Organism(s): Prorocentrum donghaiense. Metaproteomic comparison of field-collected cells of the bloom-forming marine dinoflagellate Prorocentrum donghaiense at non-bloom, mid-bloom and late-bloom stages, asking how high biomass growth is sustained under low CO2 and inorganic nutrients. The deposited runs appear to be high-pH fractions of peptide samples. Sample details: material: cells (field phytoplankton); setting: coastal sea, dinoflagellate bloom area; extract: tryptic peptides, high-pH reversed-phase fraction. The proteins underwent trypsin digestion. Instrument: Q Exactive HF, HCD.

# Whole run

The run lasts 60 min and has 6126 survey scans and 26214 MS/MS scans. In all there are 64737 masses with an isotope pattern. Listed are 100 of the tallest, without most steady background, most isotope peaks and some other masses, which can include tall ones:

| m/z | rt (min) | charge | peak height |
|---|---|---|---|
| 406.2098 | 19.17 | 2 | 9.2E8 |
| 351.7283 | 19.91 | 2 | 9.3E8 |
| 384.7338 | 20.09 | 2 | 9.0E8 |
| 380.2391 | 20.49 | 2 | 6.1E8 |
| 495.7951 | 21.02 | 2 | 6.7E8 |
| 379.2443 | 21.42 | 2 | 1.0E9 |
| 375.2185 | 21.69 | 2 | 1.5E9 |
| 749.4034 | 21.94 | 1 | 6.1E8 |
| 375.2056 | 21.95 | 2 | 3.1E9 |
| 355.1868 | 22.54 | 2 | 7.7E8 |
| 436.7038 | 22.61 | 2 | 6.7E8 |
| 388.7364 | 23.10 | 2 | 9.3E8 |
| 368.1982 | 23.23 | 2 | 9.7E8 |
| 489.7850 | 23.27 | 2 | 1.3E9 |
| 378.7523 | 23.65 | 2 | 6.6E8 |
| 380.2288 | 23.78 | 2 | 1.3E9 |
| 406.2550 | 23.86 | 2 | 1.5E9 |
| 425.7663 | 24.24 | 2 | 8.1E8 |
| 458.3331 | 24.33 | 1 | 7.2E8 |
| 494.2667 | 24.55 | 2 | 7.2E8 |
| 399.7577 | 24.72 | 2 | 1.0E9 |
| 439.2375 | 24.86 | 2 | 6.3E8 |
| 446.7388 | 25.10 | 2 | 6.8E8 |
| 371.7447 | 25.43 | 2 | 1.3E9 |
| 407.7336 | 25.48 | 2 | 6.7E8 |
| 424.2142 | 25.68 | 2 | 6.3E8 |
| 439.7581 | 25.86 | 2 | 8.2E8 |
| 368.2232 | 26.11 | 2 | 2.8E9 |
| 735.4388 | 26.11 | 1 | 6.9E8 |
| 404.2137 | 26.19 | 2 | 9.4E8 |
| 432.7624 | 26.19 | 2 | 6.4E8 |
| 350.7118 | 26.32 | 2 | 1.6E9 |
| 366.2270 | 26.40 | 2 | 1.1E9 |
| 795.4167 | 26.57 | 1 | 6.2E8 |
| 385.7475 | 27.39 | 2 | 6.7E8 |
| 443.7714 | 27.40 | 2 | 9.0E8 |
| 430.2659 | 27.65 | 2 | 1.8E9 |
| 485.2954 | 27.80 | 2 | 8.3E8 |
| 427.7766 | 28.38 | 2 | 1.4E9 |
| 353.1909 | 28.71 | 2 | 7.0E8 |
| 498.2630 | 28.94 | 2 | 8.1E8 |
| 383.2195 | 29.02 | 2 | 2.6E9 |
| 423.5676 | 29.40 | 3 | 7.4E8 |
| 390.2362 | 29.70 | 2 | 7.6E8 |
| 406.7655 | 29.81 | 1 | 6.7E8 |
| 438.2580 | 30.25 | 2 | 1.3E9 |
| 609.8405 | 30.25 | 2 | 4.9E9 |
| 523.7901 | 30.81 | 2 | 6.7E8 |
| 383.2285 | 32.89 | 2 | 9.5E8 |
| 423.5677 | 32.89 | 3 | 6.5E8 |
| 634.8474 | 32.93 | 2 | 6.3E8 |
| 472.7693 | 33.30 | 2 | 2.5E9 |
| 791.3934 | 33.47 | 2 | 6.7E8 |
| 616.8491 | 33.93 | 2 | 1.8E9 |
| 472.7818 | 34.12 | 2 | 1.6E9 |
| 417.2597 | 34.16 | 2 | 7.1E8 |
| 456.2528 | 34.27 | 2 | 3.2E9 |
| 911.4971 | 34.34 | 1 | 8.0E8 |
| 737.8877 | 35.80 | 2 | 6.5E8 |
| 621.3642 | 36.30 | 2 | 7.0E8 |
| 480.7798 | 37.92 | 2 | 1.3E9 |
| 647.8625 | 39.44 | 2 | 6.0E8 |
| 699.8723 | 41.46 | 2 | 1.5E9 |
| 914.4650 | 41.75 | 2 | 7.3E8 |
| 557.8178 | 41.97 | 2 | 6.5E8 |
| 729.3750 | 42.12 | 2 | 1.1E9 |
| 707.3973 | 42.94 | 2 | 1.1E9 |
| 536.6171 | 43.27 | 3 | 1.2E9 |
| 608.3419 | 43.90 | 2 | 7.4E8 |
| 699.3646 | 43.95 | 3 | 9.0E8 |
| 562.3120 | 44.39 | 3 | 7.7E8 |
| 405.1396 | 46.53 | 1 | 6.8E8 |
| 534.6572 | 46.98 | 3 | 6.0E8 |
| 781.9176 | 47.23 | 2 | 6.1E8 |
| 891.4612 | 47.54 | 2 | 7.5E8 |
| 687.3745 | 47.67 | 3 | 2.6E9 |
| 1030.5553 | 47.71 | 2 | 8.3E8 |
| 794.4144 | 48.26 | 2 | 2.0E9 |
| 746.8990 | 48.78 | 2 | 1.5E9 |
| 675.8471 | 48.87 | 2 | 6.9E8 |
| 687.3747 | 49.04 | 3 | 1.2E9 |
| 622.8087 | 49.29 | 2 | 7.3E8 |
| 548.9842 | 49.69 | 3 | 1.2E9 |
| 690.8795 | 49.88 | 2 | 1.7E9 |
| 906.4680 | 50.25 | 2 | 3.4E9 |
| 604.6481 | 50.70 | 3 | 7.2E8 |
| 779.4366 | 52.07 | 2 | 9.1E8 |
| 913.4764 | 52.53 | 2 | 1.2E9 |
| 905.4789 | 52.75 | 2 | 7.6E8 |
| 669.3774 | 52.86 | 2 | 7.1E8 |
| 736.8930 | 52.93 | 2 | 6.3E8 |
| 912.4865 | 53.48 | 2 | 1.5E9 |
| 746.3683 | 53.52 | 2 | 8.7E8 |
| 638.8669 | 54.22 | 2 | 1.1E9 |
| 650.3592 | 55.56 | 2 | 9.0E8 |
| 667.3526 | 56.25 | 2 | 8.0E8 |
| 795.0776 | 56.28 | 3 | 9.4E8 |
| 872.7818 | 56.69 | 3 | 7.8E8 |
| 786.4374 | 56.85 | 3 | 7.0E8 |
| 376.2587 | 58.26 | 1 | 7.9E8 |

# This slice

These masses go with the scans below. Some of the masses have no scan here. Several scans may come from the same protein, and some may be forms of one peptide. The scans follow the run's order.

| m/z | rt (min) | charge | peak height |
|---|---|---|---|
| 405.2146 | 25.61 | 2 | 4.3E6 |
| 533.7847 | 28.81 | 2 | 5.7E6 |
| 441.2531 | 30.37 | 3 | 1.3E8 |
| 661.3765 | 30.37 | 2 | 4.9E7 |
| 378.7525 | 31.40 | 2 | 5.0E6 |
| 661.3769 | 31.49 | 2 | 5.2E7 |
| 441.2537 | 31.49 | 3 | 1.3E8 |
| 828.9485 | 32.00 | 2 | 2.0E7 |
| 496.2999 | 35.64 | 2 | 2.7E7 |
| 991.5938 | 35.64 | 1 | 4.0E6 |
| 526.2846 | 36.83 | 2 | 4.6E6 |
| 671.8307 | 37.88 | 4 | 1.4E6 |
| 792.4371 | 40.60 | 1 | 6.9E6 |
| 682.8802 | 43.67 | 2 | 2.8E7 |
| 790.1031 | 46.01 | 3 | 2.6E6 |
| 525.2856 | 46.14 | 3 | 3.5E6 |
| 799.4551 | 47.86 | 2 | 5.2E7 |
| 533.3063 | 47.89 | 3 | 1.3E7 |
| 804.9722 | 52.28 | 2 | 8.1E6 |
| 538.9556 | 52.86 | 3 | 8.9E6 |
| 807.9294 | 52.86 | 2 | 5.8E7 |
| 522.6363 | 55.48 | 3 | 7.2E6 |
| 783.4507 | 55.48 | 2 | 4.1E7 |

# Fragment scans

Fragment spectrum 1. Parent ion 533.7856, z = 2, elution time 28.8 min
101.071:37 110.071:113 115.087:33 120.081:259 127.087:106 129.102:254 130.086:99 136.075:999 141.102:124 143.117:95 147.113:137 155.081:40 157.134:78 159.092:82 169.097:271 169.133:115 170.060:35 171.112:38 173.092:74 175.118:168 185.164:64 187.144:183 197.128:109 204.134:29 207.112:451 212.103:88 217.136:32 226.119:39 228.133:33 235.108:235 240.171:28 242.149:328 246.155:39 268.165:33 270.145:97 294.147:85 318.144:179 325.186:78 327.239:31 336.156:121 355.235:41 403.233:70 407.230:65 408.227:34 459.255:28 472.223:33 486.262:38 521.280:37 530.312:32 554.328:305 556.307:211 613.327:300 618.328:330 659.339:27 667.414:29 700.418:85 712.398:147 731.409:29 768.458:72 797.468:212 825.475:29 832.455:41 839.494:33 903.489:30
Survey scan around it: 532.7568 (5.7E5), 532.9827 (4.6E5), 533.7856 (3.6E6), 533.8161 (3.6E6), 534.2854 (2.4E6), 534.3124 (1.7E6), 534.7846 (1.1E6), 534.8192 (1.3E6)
Marked peaks: 129.102: y(1)-H2O | 130.086: y(1)-NH3 | 136.075: immonium Y | 147.113: y(1) | 207.112: a(2) | 235.108: b(2) | 294.147: y(2) | 318.144: b(3)-H2O | 325.186: internal LPN | 336.156: b(3) | 407.230: y(3) | 408.227: y(7)-NH3^2 | 472.223: internal PNLM[Oxidation] | 521.280: y(4) | 554.328: y(5)-CH4SO | 618.328: y(5) | 667.414: y(6)-CH4SO | 731.409: y(6) | 768.458: y(7)-CH4SO | 832.455: y(7) | 839.494: y(8)-CH4SO | 903.489: y(8)
Assignment: YATLPNLM[Oxidation]K, confident

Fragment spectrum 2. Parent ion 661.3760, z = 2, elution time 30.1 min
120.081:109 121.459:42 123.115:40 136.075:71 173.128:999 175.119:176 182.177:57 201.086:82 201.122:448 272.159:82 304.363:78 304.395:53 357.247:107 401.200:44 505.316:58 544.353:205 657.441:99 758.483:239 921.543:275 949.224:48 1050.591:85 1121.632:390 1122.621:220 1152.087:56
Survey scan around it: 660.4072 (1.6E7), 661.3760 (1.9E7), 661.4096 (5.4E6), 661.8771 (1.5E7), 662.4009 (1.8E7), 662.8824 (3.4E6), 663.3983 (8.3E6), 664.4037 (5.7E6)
Marked peaks: 136.075: immonium Y | 173.128: a(2) | 175.119: y(1) | 201.086: internal AE | 201.122: b(2) | 272.159: b(3) | 401.200: b(4) | 544.353: y(5) | 657.441: y(6) | 758.483: y(7) | 921.543: y(8) | 1050.591: y(9) | 1121.632: y(10)
Assignment: TVAEYTLGALKR, confident

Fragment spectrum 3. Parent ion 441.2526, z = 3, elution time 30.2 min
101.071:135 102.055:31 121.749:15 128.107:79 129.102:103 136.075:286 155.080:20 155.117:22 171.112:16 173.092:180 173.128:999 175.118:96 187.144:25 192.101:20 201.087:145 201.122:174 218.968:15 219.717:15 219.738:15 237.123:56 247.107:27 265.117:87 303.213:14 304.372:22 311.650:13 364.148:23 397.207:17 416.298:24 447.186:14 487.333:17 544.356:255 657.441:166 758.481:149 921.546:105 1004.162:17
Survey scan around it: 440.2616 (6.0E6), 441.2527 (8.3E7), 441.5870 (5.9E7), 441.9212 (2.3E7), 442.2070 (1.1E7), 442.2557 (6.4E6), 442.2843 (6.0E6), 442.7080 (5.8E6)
Same neutral mass as scan 2, at another charge and at about the same time. Recurring here: that scan's b(2), y(1), y(5), y(6), y(7) and y(8).
Marked peaks: 102.055: immonium E | 136.075: immonium Y | 171.112: internal VA | 173.092: internal AE-CO | 173.128: a(2) | 175.118: y(1) | 201.087: internal AE | 201.122: b(2) | 237.123: internal YT-CO | 247.107: internal YT-H2O | 265.117: internal YT | 303.213: y(2) | 364.148: internal AEY | 416.298: y(3) | 487.333: y(4) | 544.356: y(5) | 657.441: y(6) | 758.481: y(7) | 921.546: y(8)
Assignment: TVAEYTLGALKR, confident

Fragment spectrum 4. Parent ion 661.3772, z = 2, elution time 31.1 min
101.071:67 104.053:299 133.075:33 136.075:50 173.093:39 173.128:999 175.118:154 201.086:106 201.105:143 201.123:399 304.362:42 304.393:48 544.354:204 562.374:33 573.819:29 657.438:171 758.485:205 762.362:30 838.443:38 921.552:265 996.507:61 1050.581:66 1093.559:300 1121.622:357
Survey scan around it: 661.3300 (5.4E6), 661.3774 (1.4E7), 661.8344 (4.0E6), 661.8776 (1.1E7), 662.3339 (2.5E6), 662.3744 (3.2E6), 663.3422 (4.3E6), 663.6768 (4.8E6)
Same precursor as scan 2. Recurring here: that scan's b(2), y(1), y(5), y(6), y(7), y(8), y(9) and y(10).
Marked peaks: 136.075: immonium Y | 173.093: internal AE-CO | 173.128: a(2) | 175.118: y(1) | 201.086: internal AE | 201.123: b(2) | 544.354: y(5) | 657.438: y(6) | 758.485: y(7) | 921.552: y(8) | 1050.581: y(9) | 1121.622: y(10)
Assignment: TVAEYTLGALKR, confident

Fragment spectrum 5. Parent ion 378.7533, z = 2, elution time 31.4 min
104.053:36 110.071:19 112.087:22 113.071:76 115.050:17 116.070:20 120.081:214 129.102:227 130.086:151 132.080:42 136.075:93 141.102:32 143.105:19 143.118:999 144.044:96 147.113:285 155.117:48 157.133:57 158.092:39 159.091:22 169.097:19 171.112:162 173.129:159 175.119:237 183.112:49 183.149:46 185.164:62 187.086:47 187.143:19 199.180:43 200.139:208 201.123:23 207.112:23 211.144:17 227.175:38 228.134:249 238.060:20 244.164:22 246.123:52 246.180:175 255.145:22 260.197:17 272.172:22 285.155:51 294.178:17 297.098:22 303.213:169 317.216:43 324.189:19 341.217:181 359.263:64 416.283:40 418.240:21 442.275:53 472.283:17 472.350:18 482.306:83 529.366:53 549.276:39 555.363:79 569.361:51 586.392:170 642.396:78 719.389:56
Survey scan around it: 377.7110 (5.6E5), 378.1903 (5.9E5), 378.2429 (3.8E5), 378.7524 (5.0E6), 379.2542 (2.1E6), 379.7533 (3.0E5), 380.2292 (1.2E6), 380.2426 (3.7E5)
Marked peaks: 115.050: b(1) | 129.102: y(1)-H2O | 130.086: y(1)-NH3 | 147.113: y(1) | 200.139: a(2) | 228.134: b(2) | 246.180: y(2) | 285.155: b(3) | 359.263: y(3) | 472.350: y(4) | 529.366: y(5)
Assignment: [Carbamyl]-ALGILVK, fairly confident

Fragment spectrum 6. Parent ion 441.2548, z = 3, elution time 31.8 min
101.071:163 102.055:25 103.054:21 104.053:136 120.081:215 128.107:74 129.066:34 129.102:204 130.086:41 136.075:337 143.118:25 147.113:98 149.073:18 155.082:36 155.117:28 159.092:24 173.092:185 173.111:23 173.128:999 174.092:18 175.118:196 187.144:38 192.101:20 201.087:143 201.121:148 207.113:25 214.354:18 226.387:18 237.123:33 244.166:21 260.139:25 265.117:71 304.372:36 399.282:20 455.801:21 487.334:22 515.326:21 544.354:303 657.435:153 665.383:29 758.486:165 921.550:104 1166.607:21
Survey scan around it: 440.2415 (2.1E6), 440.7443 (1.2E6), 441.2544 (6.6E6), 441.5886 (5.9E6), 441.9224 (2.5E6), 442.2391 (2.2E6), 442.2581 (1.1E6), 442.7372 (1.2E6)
The same neutral mass as scan 4, in a different charge state. The peaks in common include scan 4's b(2), y(1), y(5), y(6), y(7) and y(8).
Marked peaks: 101.071: internal GA-CO | 102.055: immonium E | 129.066: internal GA | 136.075: immonium Y | 173.092: internal AE-CO | 173.128: a(2) | 175.118: y(1) | 201.087: internal AE | 201.121: b(2) | 237.123: internal YT-CO | 244.166: a(3) | 265.117: internal YT | 487.334: y(4) | 544.354: y(5) | 657.435: y(6) | 758.486: y(7) | 921.550: y(8)
Assignment: TVAEYTLGALKR, confident

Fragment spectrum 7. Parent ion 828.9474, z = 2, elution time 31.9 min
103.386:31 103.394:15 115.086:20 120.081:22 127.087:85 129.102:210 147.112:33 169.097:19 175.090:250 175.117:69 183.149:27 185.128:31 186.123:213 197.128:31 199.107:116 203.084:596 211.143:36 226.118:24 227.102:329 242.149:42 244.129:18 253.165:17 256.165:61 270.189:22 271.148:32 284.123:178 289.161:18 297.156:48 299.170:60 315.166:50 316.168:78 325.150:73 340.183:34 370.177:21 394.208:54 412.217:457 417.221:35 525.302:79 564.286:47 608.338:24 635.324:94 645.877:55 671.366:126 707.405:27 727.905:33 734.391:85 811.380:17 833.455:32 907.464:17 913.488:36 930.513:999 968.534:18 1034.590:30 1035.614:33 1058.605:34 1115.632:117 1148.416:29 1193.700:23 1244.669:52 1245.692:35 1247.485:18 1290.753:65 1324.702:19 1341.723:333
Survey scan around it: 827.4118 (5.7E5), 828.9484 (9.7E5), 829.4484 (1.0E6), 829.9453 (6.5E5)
Marked peaks: nothing assigned
Assignment: no reliable match

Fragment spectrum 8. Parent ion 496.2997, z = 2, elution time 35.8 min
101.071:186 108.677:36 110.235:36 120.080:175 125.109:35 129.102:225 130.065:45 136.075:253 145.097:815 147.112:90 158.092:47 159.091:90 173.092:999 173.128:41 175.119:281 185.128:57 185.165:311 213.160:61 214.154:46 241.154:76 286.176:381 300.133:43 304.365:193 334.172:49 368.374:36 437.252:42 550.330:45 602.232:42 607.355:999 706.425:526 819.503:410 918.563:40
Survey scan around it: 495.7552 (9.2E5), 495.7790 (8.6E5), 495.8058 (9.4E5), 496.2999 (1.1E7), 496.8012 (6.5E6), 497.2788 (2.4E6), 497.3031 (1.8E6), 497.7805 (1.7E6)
Marked peaks: 136.075: immonium Y | 145.097: a(2) | 158.092: y(1)-NH3 | 173.092: b(2) | 175.119: y(1) | 185.128: internal AL | 185.165: internal LV-CO | 213.160: internal LV | 286.176: b(3) | 437.252: y(3) | 550.330: y(4) | 607.355: y(5) | 706.425: y(6) | 819.503: y(7)
Assignment: TALVGIYVR, confident

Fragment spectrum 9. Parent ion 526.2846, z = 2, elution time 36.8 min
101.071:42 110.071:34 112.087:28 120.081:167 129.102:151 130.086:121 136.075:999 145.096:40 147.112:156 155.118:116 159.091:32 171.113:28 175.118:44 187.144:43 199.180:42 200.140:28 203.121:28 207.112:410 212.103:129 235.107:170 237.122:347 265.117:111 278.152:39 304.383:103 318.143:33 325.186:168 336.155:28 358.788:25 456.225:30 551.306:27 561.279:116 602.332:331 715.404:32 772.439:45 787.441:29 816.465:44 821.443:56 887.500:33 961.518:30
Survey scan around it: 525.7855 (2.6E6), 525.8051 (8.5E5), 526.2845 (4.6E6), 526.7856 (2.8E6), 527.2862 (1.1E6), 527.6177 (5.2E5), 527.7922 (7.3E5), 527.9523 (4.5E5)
Marked peaks: 129.102: y(1)-H2O | 130.086: y(1)-NH3 | 136.075: immonium Y | 147.112: y(1) | 207.112: a(2) | 212.103: internal PN | 235.107: b(2) | 278.152: y(2) | 318.143: b(3)-H2O | 325.186: internal LPN | 336.155: b(3) | 456.225: internal PNLM | 602.332: y(5) | 816.465: y(7) | 887.500: y(8)
Assignment: YATLPNLMK isolated at M+1, confident

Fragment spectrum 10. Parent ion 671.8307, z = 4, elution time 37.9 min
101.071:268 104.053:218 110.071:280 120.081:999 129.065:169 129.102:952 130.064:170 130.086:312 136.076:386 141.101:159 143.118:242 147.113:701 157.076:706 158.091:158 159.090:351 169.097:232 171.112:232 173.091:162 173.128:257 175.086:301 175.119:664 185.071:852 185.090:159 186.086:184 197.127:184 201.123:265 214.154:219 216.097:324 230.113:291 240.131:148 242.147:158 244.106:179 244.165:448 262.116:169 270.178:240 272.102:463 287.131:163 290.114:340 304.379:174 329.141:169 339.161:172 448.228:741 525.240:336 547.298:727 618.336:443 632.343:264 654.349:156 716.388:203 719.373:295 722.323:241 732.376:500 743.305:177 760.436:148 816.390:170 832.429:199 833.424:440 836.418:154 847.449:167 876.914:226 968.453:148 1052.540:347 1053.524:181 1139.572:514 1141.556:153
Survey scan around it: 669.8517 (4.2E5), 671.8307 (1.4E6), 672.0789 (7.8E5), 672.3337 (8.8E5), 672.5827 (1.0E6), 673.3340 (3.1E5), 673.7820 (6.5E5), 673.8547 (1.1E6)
Marked peaks: 101.071: immonium Q | 104.053: immonium M | 110.071: immonium H | 158.091: y(1)-NH3 | 159.090: immonium W | 175.119: y(1) | 230.113: b(2) | 290.114: internal AMS | 448.228: y(3) | 525.240: b(5) | 547.298: y(4) | 618.336: y(5) | 732.376: y(6) | 743.305: b(7) | 833.424: y(7) | 876.914: b(16)^2 | 968.453: b(18)-NH3^2
Assignment: TQSHAMSVEQMRPPTAVTNAVSWR, fairly confident

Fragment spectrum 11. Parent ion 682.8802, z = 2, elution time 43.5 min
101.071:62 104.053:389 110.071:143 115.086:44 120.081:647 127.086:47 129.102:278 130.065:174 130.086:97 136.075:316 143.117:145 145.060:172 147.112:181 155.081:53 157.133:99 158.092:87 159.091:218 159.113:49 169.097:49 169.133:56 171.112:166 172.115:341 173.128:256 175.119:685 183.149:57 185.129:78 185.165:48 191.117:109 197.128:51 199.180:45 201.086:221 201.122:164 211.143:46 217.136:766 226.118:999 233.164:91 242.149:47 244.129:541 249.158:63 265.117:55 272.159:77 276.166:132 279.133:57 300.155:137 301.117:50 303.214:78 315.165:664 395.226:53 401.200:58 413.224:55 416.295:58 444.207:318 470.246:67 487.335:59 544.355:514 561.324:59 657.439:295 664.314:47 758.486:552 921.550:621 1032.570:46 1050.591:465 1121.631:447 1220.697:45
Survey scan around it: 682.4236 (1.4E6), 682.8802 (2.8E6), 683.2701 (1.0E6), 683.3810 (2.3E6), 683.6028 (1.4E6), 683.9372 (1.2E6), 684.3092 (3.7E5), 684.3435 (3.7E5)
Relative to scan 6, the neutral mass is about 43.00 Da heavier. Shared peaks include that scan's y(1), y(4), y(5), y(6), y(7) and y(8). Moved by the same mass: scan 6's b(2) to 244.129.
Marked peaks: 136.075: immonium Y | 143.117: internal VA-CO | 145.060: b(1) | 157.133: internal AL-CO | 158.092: y(1)-NH3 | 171.112: internal VA | 175.119: y(1) | 185.129: internal AL | 201.086: internal AE | 226.118: b(2)-H2O | 242.149: internal LGA | 244.129: b(2) | 265.117: internal YT | 272.159: internal TLG | 300.155: internal VAE | 303.214: y(2) | 315.165: b(3) | 416.295: y(3) | 444.207: b(4) | 487.335: y(4) | 544.355: y(5) | 657.439: y(6) | 758.486: y(7) | 921.550: y(8) | 1050.591: y(9) | 1121.631: y(10) | 1220.697: y(11)
Assignment: [Carbamyl]-TVAEYTLGALKR, fairly confident

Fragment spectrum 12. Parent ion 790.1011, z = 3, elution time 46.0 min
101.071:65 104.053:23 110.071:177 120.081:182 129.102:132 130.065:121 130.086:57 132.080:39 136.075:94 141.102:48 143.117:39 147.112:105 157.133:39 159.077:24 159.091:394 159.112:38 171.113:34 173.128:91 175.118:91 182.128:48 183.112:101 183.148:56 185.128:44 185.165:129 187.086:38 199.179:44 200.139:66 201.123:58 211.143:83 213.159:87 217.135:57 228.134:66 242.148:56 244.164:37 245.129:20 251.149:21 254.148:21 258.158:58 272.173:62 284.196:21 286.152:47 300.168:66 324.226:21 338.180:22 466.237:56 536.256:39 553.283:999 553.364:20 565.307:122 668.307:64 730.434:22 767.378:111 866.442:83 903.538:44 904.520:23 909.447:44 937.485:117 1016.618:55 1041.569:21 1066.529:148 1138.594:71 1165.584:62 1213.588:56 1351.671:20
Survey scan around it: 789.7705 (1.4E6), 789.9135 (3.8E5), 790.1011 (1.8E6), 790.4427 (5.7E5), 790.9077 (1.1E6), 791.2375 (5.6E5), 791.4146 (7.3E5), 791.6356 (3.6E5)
Marked peaks: 110.071: immonium H | 143.117: internal AV-CO | 159.091: immonium W | 171.113: internal AV | 175.118: y(1) | 183.148: internal PL-CO | 200.139: a(2) | 211.143: internal PL | 228.134: b(2) | 245.129: y(2)-NH3 | 258.158: internal WV-CO | 272.173: internal IW-CO | 286.152: internal WV | 300.168: internal IW | 324.226: internal PLI | 338.180: internal THV | 466.237: b(4) | 536.256: y(5)-NH3 | 553.283: y(5) | 565.307: b(5) | 668.307: y(6) | 767.378: y(7) | 866.442: y(8) | 903.538: b(8) | 937.485: y(9) | 1016.618: b(9) | 1066.529: y(10) | 1165.584: y(11) | 1351.671: y(12)
Assignment: LNTHVKPLIWVEAVVDPGHSR isolated at M+1, confident

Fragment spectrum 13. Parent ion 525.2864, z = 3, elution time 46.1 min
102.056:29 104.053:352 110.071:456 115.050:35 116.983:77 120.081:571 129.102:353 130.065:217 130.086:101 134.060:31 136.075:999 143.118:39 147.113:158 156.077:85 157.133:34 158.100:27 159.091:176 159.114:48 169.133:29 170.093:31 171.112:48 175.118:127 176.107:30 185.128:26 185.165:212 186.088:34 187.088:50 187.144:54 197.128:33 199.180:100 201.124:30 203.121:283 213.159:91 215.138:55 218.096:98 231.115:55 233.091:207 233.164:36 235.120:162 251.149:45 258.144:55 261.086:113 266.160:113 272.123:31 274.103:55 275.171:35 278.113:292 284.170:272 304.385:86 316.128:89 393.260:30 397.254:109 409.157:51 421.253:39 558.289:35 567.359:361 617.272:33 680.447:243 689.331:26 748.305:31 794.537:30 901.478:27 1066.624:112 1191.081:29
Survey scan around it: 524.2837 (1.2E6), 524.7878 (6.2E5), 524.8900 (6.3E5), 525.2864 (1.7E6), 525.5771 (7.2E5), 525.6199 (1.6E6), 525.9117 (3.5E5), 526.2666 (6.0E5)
Marked peaks: 104.053: immonium M | 110.071: immonium H | 129.102: y(1)-H2O | 130.086: y(1)-NH3 | 136.075: immonium Y | 143.118: internal IG-CO | 147.113: y(1) | 171.112: internal IG | 187.144: internal TL-CO | 197.128: internal TL-H2O | 203.121: internal MV-CO | 215.138: internal TL | 231.115: internal MV | 251.149: internal IH | 261.086: b(2)-NH3 | 266.160: y(2)-H2O | 272.123: internal VGD | 274.103: internal GDT | 278.113: b(2) | 284.170: y(2) | 397.254: y(3) | 409.157: b(3) | 421.253: internal GIIH | 567.359: y(5) | 680.447: y(6) | 1066.624: y(10)
Assignment: YNMVGDTLIGIIHK, tentative or YNMVGDTLLGIIHK, tentative
I/L variants: identical fragment masses.

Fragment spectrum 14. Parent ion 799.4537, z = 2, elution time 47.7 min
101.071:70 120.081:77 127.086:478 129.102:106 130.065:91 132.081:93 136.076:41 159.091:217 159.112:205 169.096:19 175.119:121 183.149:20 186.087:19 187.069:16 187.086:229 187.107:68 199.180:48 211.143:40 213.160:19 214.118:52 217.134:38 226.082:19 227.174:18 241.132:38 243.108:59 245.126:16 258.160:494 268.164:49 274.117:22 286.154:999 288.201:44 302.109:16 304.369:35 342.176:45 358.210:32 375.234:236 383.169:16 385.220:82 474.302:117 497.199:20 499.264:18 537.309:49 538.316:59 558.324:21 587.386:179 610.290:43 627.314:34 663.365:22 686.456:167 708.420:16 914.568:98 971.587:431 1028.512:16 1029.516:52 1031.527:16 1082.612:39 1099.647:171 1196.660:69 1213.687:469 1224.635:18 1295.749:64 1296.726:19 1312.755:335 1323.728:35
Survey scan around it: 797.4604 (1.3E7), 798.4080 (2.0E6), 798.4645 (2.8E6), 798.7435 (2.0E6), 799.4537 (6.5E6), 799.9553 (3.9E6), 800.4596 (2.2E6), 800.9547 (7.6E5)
Marked peaks: 101.071: immonium Q | 159.091: immonium W | 159.112: internal VS-CO | 169.096: internal VS-H2O | 175.119: y(1) | 186.087: internal QG | 187.107: internal VS | 213.160: internal IV | 214.118: internal VN | 243.108: internal NQ | 258.160: a(2) | 286.154: b(2) | 288.201: y(2) | 342.176: internal VNQ | 358.210: y(3)-NH3 | 375.234: y(3) | 385.220: b(3) | 474.302: y(4) | 499.264: b(4) | 587.386: y(5) | 686.456: y(6) | 914.568: y(8) | 971.587: y(9) | 1082.612: y(10)-NH3 | 1099.647: y(10) | 1196.660: y(11)-NH3 | 1213.687: y(11) | 1312.755: y(12)
Assignment: VWVNQGDIVLVSLR, confident

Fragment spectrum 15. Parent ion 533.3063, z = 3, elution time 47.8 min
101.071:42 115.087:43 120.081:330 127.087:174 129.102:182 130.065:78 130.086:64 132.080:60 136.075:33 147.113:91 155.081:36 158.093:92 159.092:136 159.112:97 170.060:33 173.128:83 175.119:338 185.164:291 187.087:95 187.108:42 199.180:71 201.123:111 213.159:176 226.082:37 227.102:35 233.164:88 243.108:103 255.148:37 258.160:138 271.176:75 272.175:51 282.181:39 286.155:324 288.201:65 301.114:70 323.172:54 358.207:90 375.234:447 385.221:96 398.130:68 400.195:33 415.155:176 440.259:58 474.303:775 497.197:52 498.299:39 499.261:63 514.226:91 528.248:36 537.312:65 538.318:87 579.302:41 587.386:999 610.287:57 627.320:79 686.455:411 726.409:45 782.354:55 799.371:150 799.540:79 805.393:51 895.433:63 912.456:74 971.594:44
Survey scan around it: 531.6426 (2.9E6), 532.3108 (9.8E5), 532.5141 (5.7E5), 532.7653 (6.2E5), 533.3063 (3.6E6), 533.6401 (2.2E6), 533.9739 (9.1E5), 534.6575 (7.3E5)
Same neutral mass as scan 14, in a different charge state and at about the same time. Shared peaks include that scan's b(4), y(1), y(2), y(3), y(4), y(5), y(6) and y(9).
Marked peaks: 101.071: immonium Q | 158.093: y(1)-NH3 | 159.092: immonium W | 159.112: internal VS-CO | 173.128: internal SL-CO | 175.119: y(1) | 185.164: internal IV-CO | 187.108: internal VS | 201.123: internal SL | 213.159: internal IV | 243.108: internal NQ | 258.160: a(2) | 271.176: y(2)-NH3 | 286.155: b(2) | 288.201: y(2) | 301.114: internal QGD | 358.207: y(3)-NH3 | 375.234: y(3) | 385.221: b(3) | 400.195: internal WVN | 415.155: internal NQGD | 474.303: y(4) | 499.261: b(4) | 587.386: y(5) | 627.320: b(5) | 686.455: y(6) | 799.371: b(7) | 799.540: y(7) | 895.433: b(8)-NH3 | 912.456: b(8) | 971.594: y(9)
Assignment: VWVNQGDIVLVSLR, confident

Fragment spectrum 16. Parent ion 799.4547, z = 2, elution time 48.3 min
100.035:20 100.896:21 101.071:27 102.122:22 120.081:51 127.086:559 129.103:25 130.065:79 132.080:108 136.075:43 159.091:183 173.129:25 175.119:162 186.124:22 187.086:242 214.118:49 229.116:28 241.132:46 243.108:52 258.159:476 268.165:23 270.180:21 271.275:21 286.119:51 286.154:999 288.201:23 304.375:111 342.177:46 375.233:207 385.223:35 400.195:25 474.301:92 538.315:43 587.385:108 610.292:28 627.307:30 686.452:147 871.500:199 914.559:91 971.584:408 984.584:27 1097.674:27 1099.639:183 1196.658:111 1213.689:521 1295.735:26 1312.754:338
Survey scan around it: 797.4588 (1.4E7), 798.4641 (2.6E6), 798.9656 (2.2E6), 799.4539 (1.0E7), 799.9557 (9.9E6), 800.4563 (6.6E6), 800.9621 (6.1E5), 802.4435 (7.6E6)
Same precursor as scan 14. Shared peaks include that scan's y(4), y(5), y(6), y(8), y(9), y(10), y(11) and y(12).
Marked peaks: 101.071: immonium Q | 159.091: immonium W | 175.119: y(1) | 186.124: internal VN-CO | 214.118: internal VN | 229.116: internal DI | 243.108: internal NQ | 258.159: a(2) | 286.154: b(2) | 288.201: y(2) | 342.177: internal VNQ | 375.233: y(3) | 385.223: b(3) | 400.195: internal WVN | 474.301: y(4) | 587.385: y(5) | 610.292: b(5)-NH3 | 686.452: y(6) | 914.559: y(8) | 971.584: y(9) | 1099.639: y(10) | 1196.658: y(11)-NH3 | 1213.689: y(11) | 1295.735: y(12)-NH3 | 1312.754: y(12)
Assignment: VWVNQGDIVLVSLR, confident

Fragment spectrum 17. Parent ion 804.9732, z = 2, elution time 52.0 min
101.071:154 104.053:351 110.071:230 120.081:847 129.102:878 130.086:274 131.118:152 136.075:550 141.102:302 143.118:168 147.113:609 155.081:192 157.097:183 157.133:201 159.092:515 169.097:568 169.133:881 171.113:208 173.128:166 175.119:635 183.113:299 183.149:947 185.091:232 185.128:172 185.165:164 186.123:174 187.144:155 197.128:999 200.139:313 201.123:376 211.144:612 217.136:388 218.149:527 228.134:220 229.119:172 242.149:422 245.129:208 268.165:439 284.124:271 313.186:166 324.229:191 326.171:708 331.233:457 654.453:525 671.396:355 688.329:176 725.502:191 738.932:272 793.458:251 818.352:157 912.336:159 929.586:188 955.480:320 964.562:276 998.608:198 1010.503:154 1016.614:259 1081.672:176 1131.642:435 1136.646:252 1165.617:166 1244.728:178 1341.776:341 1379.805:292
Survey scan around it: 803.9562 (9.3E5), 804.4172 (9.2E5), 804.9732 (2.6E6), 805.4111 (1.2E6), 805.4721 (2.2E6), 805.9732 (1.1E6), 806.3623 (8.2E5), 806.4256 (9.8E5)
Marked peaks: 120.081: immonium F | 129.102: y(1)-H2O | 130.086: y(1)-NH3 | 147.113: y(1) | 169.133: a(2) | 197.128: b(2) | 200.139: y(2)-H2O | 201.123: y(2)-NH3 | 218.149: y(2) | 268.165: b(3) | 324.229: internal PLI | 326.171: internal PLD | 331.233: y(3) | 654.453: y(6) | 671.396: y(13)^2 | 929.586: y(9) | 955.480: b(10) | 998.608: y(10)-H2O | 1016.614: y(10) | 1131.642: y(11) | 1165.617: b(12) | 1244.728: y(12) | 1341.776: y(13)
Assignment: VPAPLDSGFAPLILAK, leaning

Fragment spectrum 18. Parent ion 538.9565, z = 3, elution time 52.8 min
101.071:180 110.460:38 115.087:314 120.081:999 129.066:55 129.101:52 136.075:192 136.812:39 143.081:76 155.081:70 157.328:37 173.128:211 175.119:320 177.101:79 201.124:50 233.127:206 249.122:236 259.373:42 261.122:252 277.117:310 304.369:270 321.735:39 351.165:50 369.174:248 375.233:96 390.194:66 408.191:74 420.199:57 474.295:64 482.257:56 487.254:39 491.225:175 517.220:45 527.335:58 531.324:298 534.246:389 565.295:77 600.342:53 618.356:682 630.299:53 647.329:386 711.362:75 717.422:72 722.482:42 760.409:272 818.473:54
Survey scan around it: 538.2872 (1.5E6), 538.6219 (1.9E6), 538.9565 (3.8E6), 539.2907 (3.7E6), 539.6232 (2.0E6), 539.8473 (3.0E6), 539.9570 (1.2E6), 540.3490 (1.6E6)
Marked peaks: 120.081: immonium F | 136.075: immonium Y | 173.128: internal TV-CO | 175.119: y(1) | 201.124: internal TV | 233.127: internal PY-CO | 249.122: a(2) | 261.122: internal PY | 277.117: b(2) | 375.233: y(3) | 408.191: internal PYF | 487.254: b(4) | 531.324: y(5) | 600.342: y(6)-H2O | 618.356: y(6) | 717.422: y(7) | 818.473: y(8)
Assignment: FEIPYFTVSGVTVR, confident

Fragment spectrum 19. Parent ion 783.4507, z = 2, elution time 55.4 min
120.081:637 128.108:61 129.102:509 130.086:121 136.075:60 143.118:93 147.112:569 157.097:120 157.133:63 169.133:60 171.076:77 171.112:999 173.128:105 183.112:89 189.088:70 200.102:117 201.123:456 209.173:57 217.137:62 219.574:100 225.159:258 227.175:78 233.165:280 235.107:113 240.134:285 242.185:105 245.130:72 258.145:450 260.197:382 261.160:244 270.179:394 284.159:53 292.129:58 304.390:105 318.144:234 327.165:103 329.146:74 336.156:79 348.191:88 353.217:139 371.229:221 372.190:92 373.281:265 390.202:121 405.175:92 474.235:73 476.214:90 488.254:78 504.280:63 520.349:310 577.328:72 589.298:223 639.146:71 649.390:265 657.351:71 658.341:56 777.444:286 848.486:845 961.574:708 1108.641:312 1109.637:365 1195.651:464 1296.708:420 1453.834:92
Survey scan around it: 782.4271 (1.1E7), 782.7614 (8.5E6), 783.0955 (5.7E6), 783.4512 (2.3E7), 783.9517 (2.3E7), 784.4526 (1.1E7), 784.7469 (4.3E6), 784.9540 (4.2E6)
Marked peaks: 120.081: immonium F | 129.102: y(1)-H2O | 130.086: y(1)-NH3 | 143.118: a(2) | 147.112: y(1) | 157.097: internal GV | 171.076: internal TS-H2O | 171.112: b(2) | 173.128: internal VT-CO | 183.112: internal VT-H2O | 189.088: internal TS | 200.102: internal AQ | 201.123: internal VT | 227.175: internal LL | 233.165: internal FL-CO | 235.107: internal SF | 240.134: internal GVT-H2O | 242.185: a(3) | 258.145: internal GVT | 260.197: y(2) | 261.160: internal FL | 270.179: b(3) | 318.144: internal TSF-H2O | 329.146: internal AQE | 336.156: internal TSF | 348.191: internal SFL | 353.217: b(4)-H2O | 371.229: b(4) | 372.190: internal EFL-H2O | 373.281: y(3) | 390.202: internal EFL | 405.175: internal QEF | 476.214: internal AQEF | 520.349: y(4) | 649.390: y(5) | 777.444: y(6) | 848.486: y(7) | 961.574: y(8) | 1108.641: y(9) | 1109.637: y(9) 13C | 1296.708: y(11)
Assignment: IGVTSFLAQEFLLK, confident

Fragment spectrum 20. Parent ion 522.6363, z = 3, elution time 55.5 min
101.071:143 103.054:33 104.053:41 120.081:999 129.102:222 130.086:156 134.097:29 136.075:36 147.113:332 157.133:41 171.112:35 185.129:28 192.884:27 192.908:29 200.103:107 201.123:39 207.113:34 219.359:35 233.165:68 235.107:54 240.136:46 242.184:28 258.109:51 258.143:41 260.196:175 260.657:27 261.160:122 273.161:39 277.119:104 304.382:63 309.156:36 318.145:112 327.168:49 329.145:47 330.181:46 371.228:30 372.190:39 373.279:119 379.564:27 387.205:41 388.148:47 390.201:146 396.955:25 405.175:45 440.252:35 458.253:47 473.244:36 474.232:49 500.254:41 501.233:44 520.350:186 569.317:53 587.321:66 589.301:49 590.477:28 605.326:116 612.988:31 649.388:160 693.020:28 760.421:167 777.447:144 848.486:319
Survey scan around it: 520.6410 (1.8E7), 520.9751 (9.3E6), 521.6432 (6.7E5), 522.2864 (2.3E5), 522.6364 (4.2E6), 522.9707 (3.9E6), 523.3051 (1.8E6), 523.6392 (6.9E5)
The same neutral mass as scan 19, in a different charge state and at about the same time. The peaks in common include that scan's b(4), y(1), y(2), y(3), y(4), y(5), y(6) and y(7).
Marked peaks: 101.071: immonium Q | 120.081: immonium F | 129.102: y(1)-H2O | 130.086: y(1)-NH3 | 147.113: y(1) | 157.133: internal LA-CO | 171.112: b(2) | 185.129: internal LA | 200.103: internal AQ | 201.123: internal VT | 207.113: internal SF-CO | 233.165: internal FL-CO | 235.107: internal SF | 242.184: a(3) | 258.109: internal QE | 258.143: internal GVT | 260.196: y(2) | 261.160: internal FL | 277.119: internal EF | 329.145: internal AQE | 371.228: b(4) | 372.190: internal EFL-H2O | 373.279: y(3) | 390.201: internal EFL | 405.175: internal QEF | 440.252: b(5)-H2O | 458.253: b(5) | 520.350: y(4) | 587.321: b(6)-H2O | 605.326: b(6) | 649.388: y(5) | 760.421: y(6)-NH3 | 777.447: y(6) | 848.486: y(7)
Assignment: IGVTSFLAQEFLLK, confident

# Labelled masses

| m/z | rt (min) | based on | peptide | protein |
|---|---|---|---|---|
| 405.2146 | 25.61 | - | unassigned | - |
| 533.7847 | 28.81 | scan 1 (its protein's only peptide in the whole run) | YATLPNLM[Oxidation]K | Electron transfer flavoprotein alpha/beta-subunit N-terminal domain-containing protein (A0ABN9PT65) (rests on one peptide) |
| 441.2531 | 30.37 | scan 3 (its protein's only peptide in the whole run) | TVAEYTLGALKR | fructose-bisphosphate aldolase (A0ABN9U939) (rests on one peptide) |
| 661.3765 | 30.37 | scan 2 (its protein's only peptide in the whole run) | TVAEYTLGALKR | fructose-bisphosphate aldolase (A0ABN9U939) (rests on one peptide) |
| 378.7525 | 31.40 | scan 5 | [Carbamyl]-ALGILVK | DUF6815 domain-containing protein (A0ABN9V6D5) |
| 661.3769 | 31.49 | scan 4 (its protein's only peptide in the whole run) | TVAEYTLGALKR | fructose-bisphosphate aldolase (A0ABN9U939) (rests on one peptide) |
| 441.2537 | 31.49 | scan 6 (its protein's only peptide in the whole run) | TVAEYTLGALKR | fructose-bisphosphate aldolase (A0ABN9U939) (rests on one peptide) |
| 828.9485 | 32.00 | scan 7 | unassigned | - |
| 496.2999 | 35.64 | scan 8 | TALVGIYVR | DUF6815 domain-containing protein (A0ABN9V6D5) |
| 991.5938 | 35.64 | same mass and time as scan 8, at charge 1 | TALVGIYVR | DUF6815 domain-containing protein (A0ABN9V6D5) |
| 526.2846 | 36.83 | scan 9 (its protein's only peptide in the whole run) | YATLPNLMK isolated at M+1 | Electron transfer flavoprotein alpha/beta-subunit N-terminal domain-containing protein (A0ABN9PT65) (rests on one peptide) |
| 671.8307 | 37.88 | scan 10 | TQSHAMSVEQMRPPTAVTNAVSWR | MHD domain-containing protein (A0ABN9RQT0) |
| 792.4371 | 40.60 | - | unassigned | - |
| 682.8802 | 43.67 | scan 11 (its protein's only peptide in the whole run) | [Carbamyl]-TVAEYTLGALKR | fructose-bisphosphate aldolase (A0ABN9U939) (rests on one peptide) |
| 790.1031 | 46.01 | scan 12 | LNTHVKPLIWVEAVVDPGHSR isolated at M+1 | a variant or close relative of MHD domain-containing protein (A0ABN9RQT0) |
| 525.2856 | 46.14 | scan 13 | YNMVGDTLIGIIHK (I or L uncertain) | DUF6815 domain-containing protein (A0ABN9V6D5) |
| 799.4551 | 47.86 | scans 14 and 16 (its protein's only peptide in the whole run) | VWVNQGDIVLVSLR | Eukaryotic translation initiation factor 4C (A0ABN9VGN2) (rests on one peptide) |
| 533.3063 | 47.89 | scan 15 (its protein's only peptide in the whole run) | VWVNQGDIVLVSLR | Eukaryotic translation initiation factor 4C (A0ABN9VGN2) (rests on one peptide) |
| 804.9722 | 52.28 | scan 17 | VPAPLDSGFAPLILAK (uncertain) | - |
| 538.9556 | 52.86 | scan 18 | FEIPYFTVSGVTVR | MHD domain-containing protein (A0ABN9RQT0) |
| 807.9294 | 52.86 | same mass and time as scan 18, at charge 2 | FEIPYFTVSGVTVR | MHD domain-containing protein (A0ABN9RQT0) |
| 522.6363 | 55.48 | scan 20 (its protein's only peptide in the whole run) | IGVTSFLAQEFLLK | Uncharacterized protein (A0ABN9UY06) (rests on one peptide) |
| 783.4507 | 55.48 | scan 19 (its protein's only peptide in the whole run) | IGVTSFLAQEFLLK | Uncharacterized protein (A0ABN9UY06) (rests on one peptide) |

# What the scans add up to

- Scans 5, 8 and 13: 3 peptides of DUF6815 domain-containing protein (PCOR1329_LOCUS55103, A0ABN9V6D5, Prorocentrum cordatum). These scans cover residues 149-157, 871-884 and 1011-1017 of its 1064 residues.
- Scans 10, 12 and 18: 3 peptides of MHD domain-containing protein (PCOR1329_LOCUS22289, A0ABN9RQT0, Prorocentrum cordatum) or of its close relatives.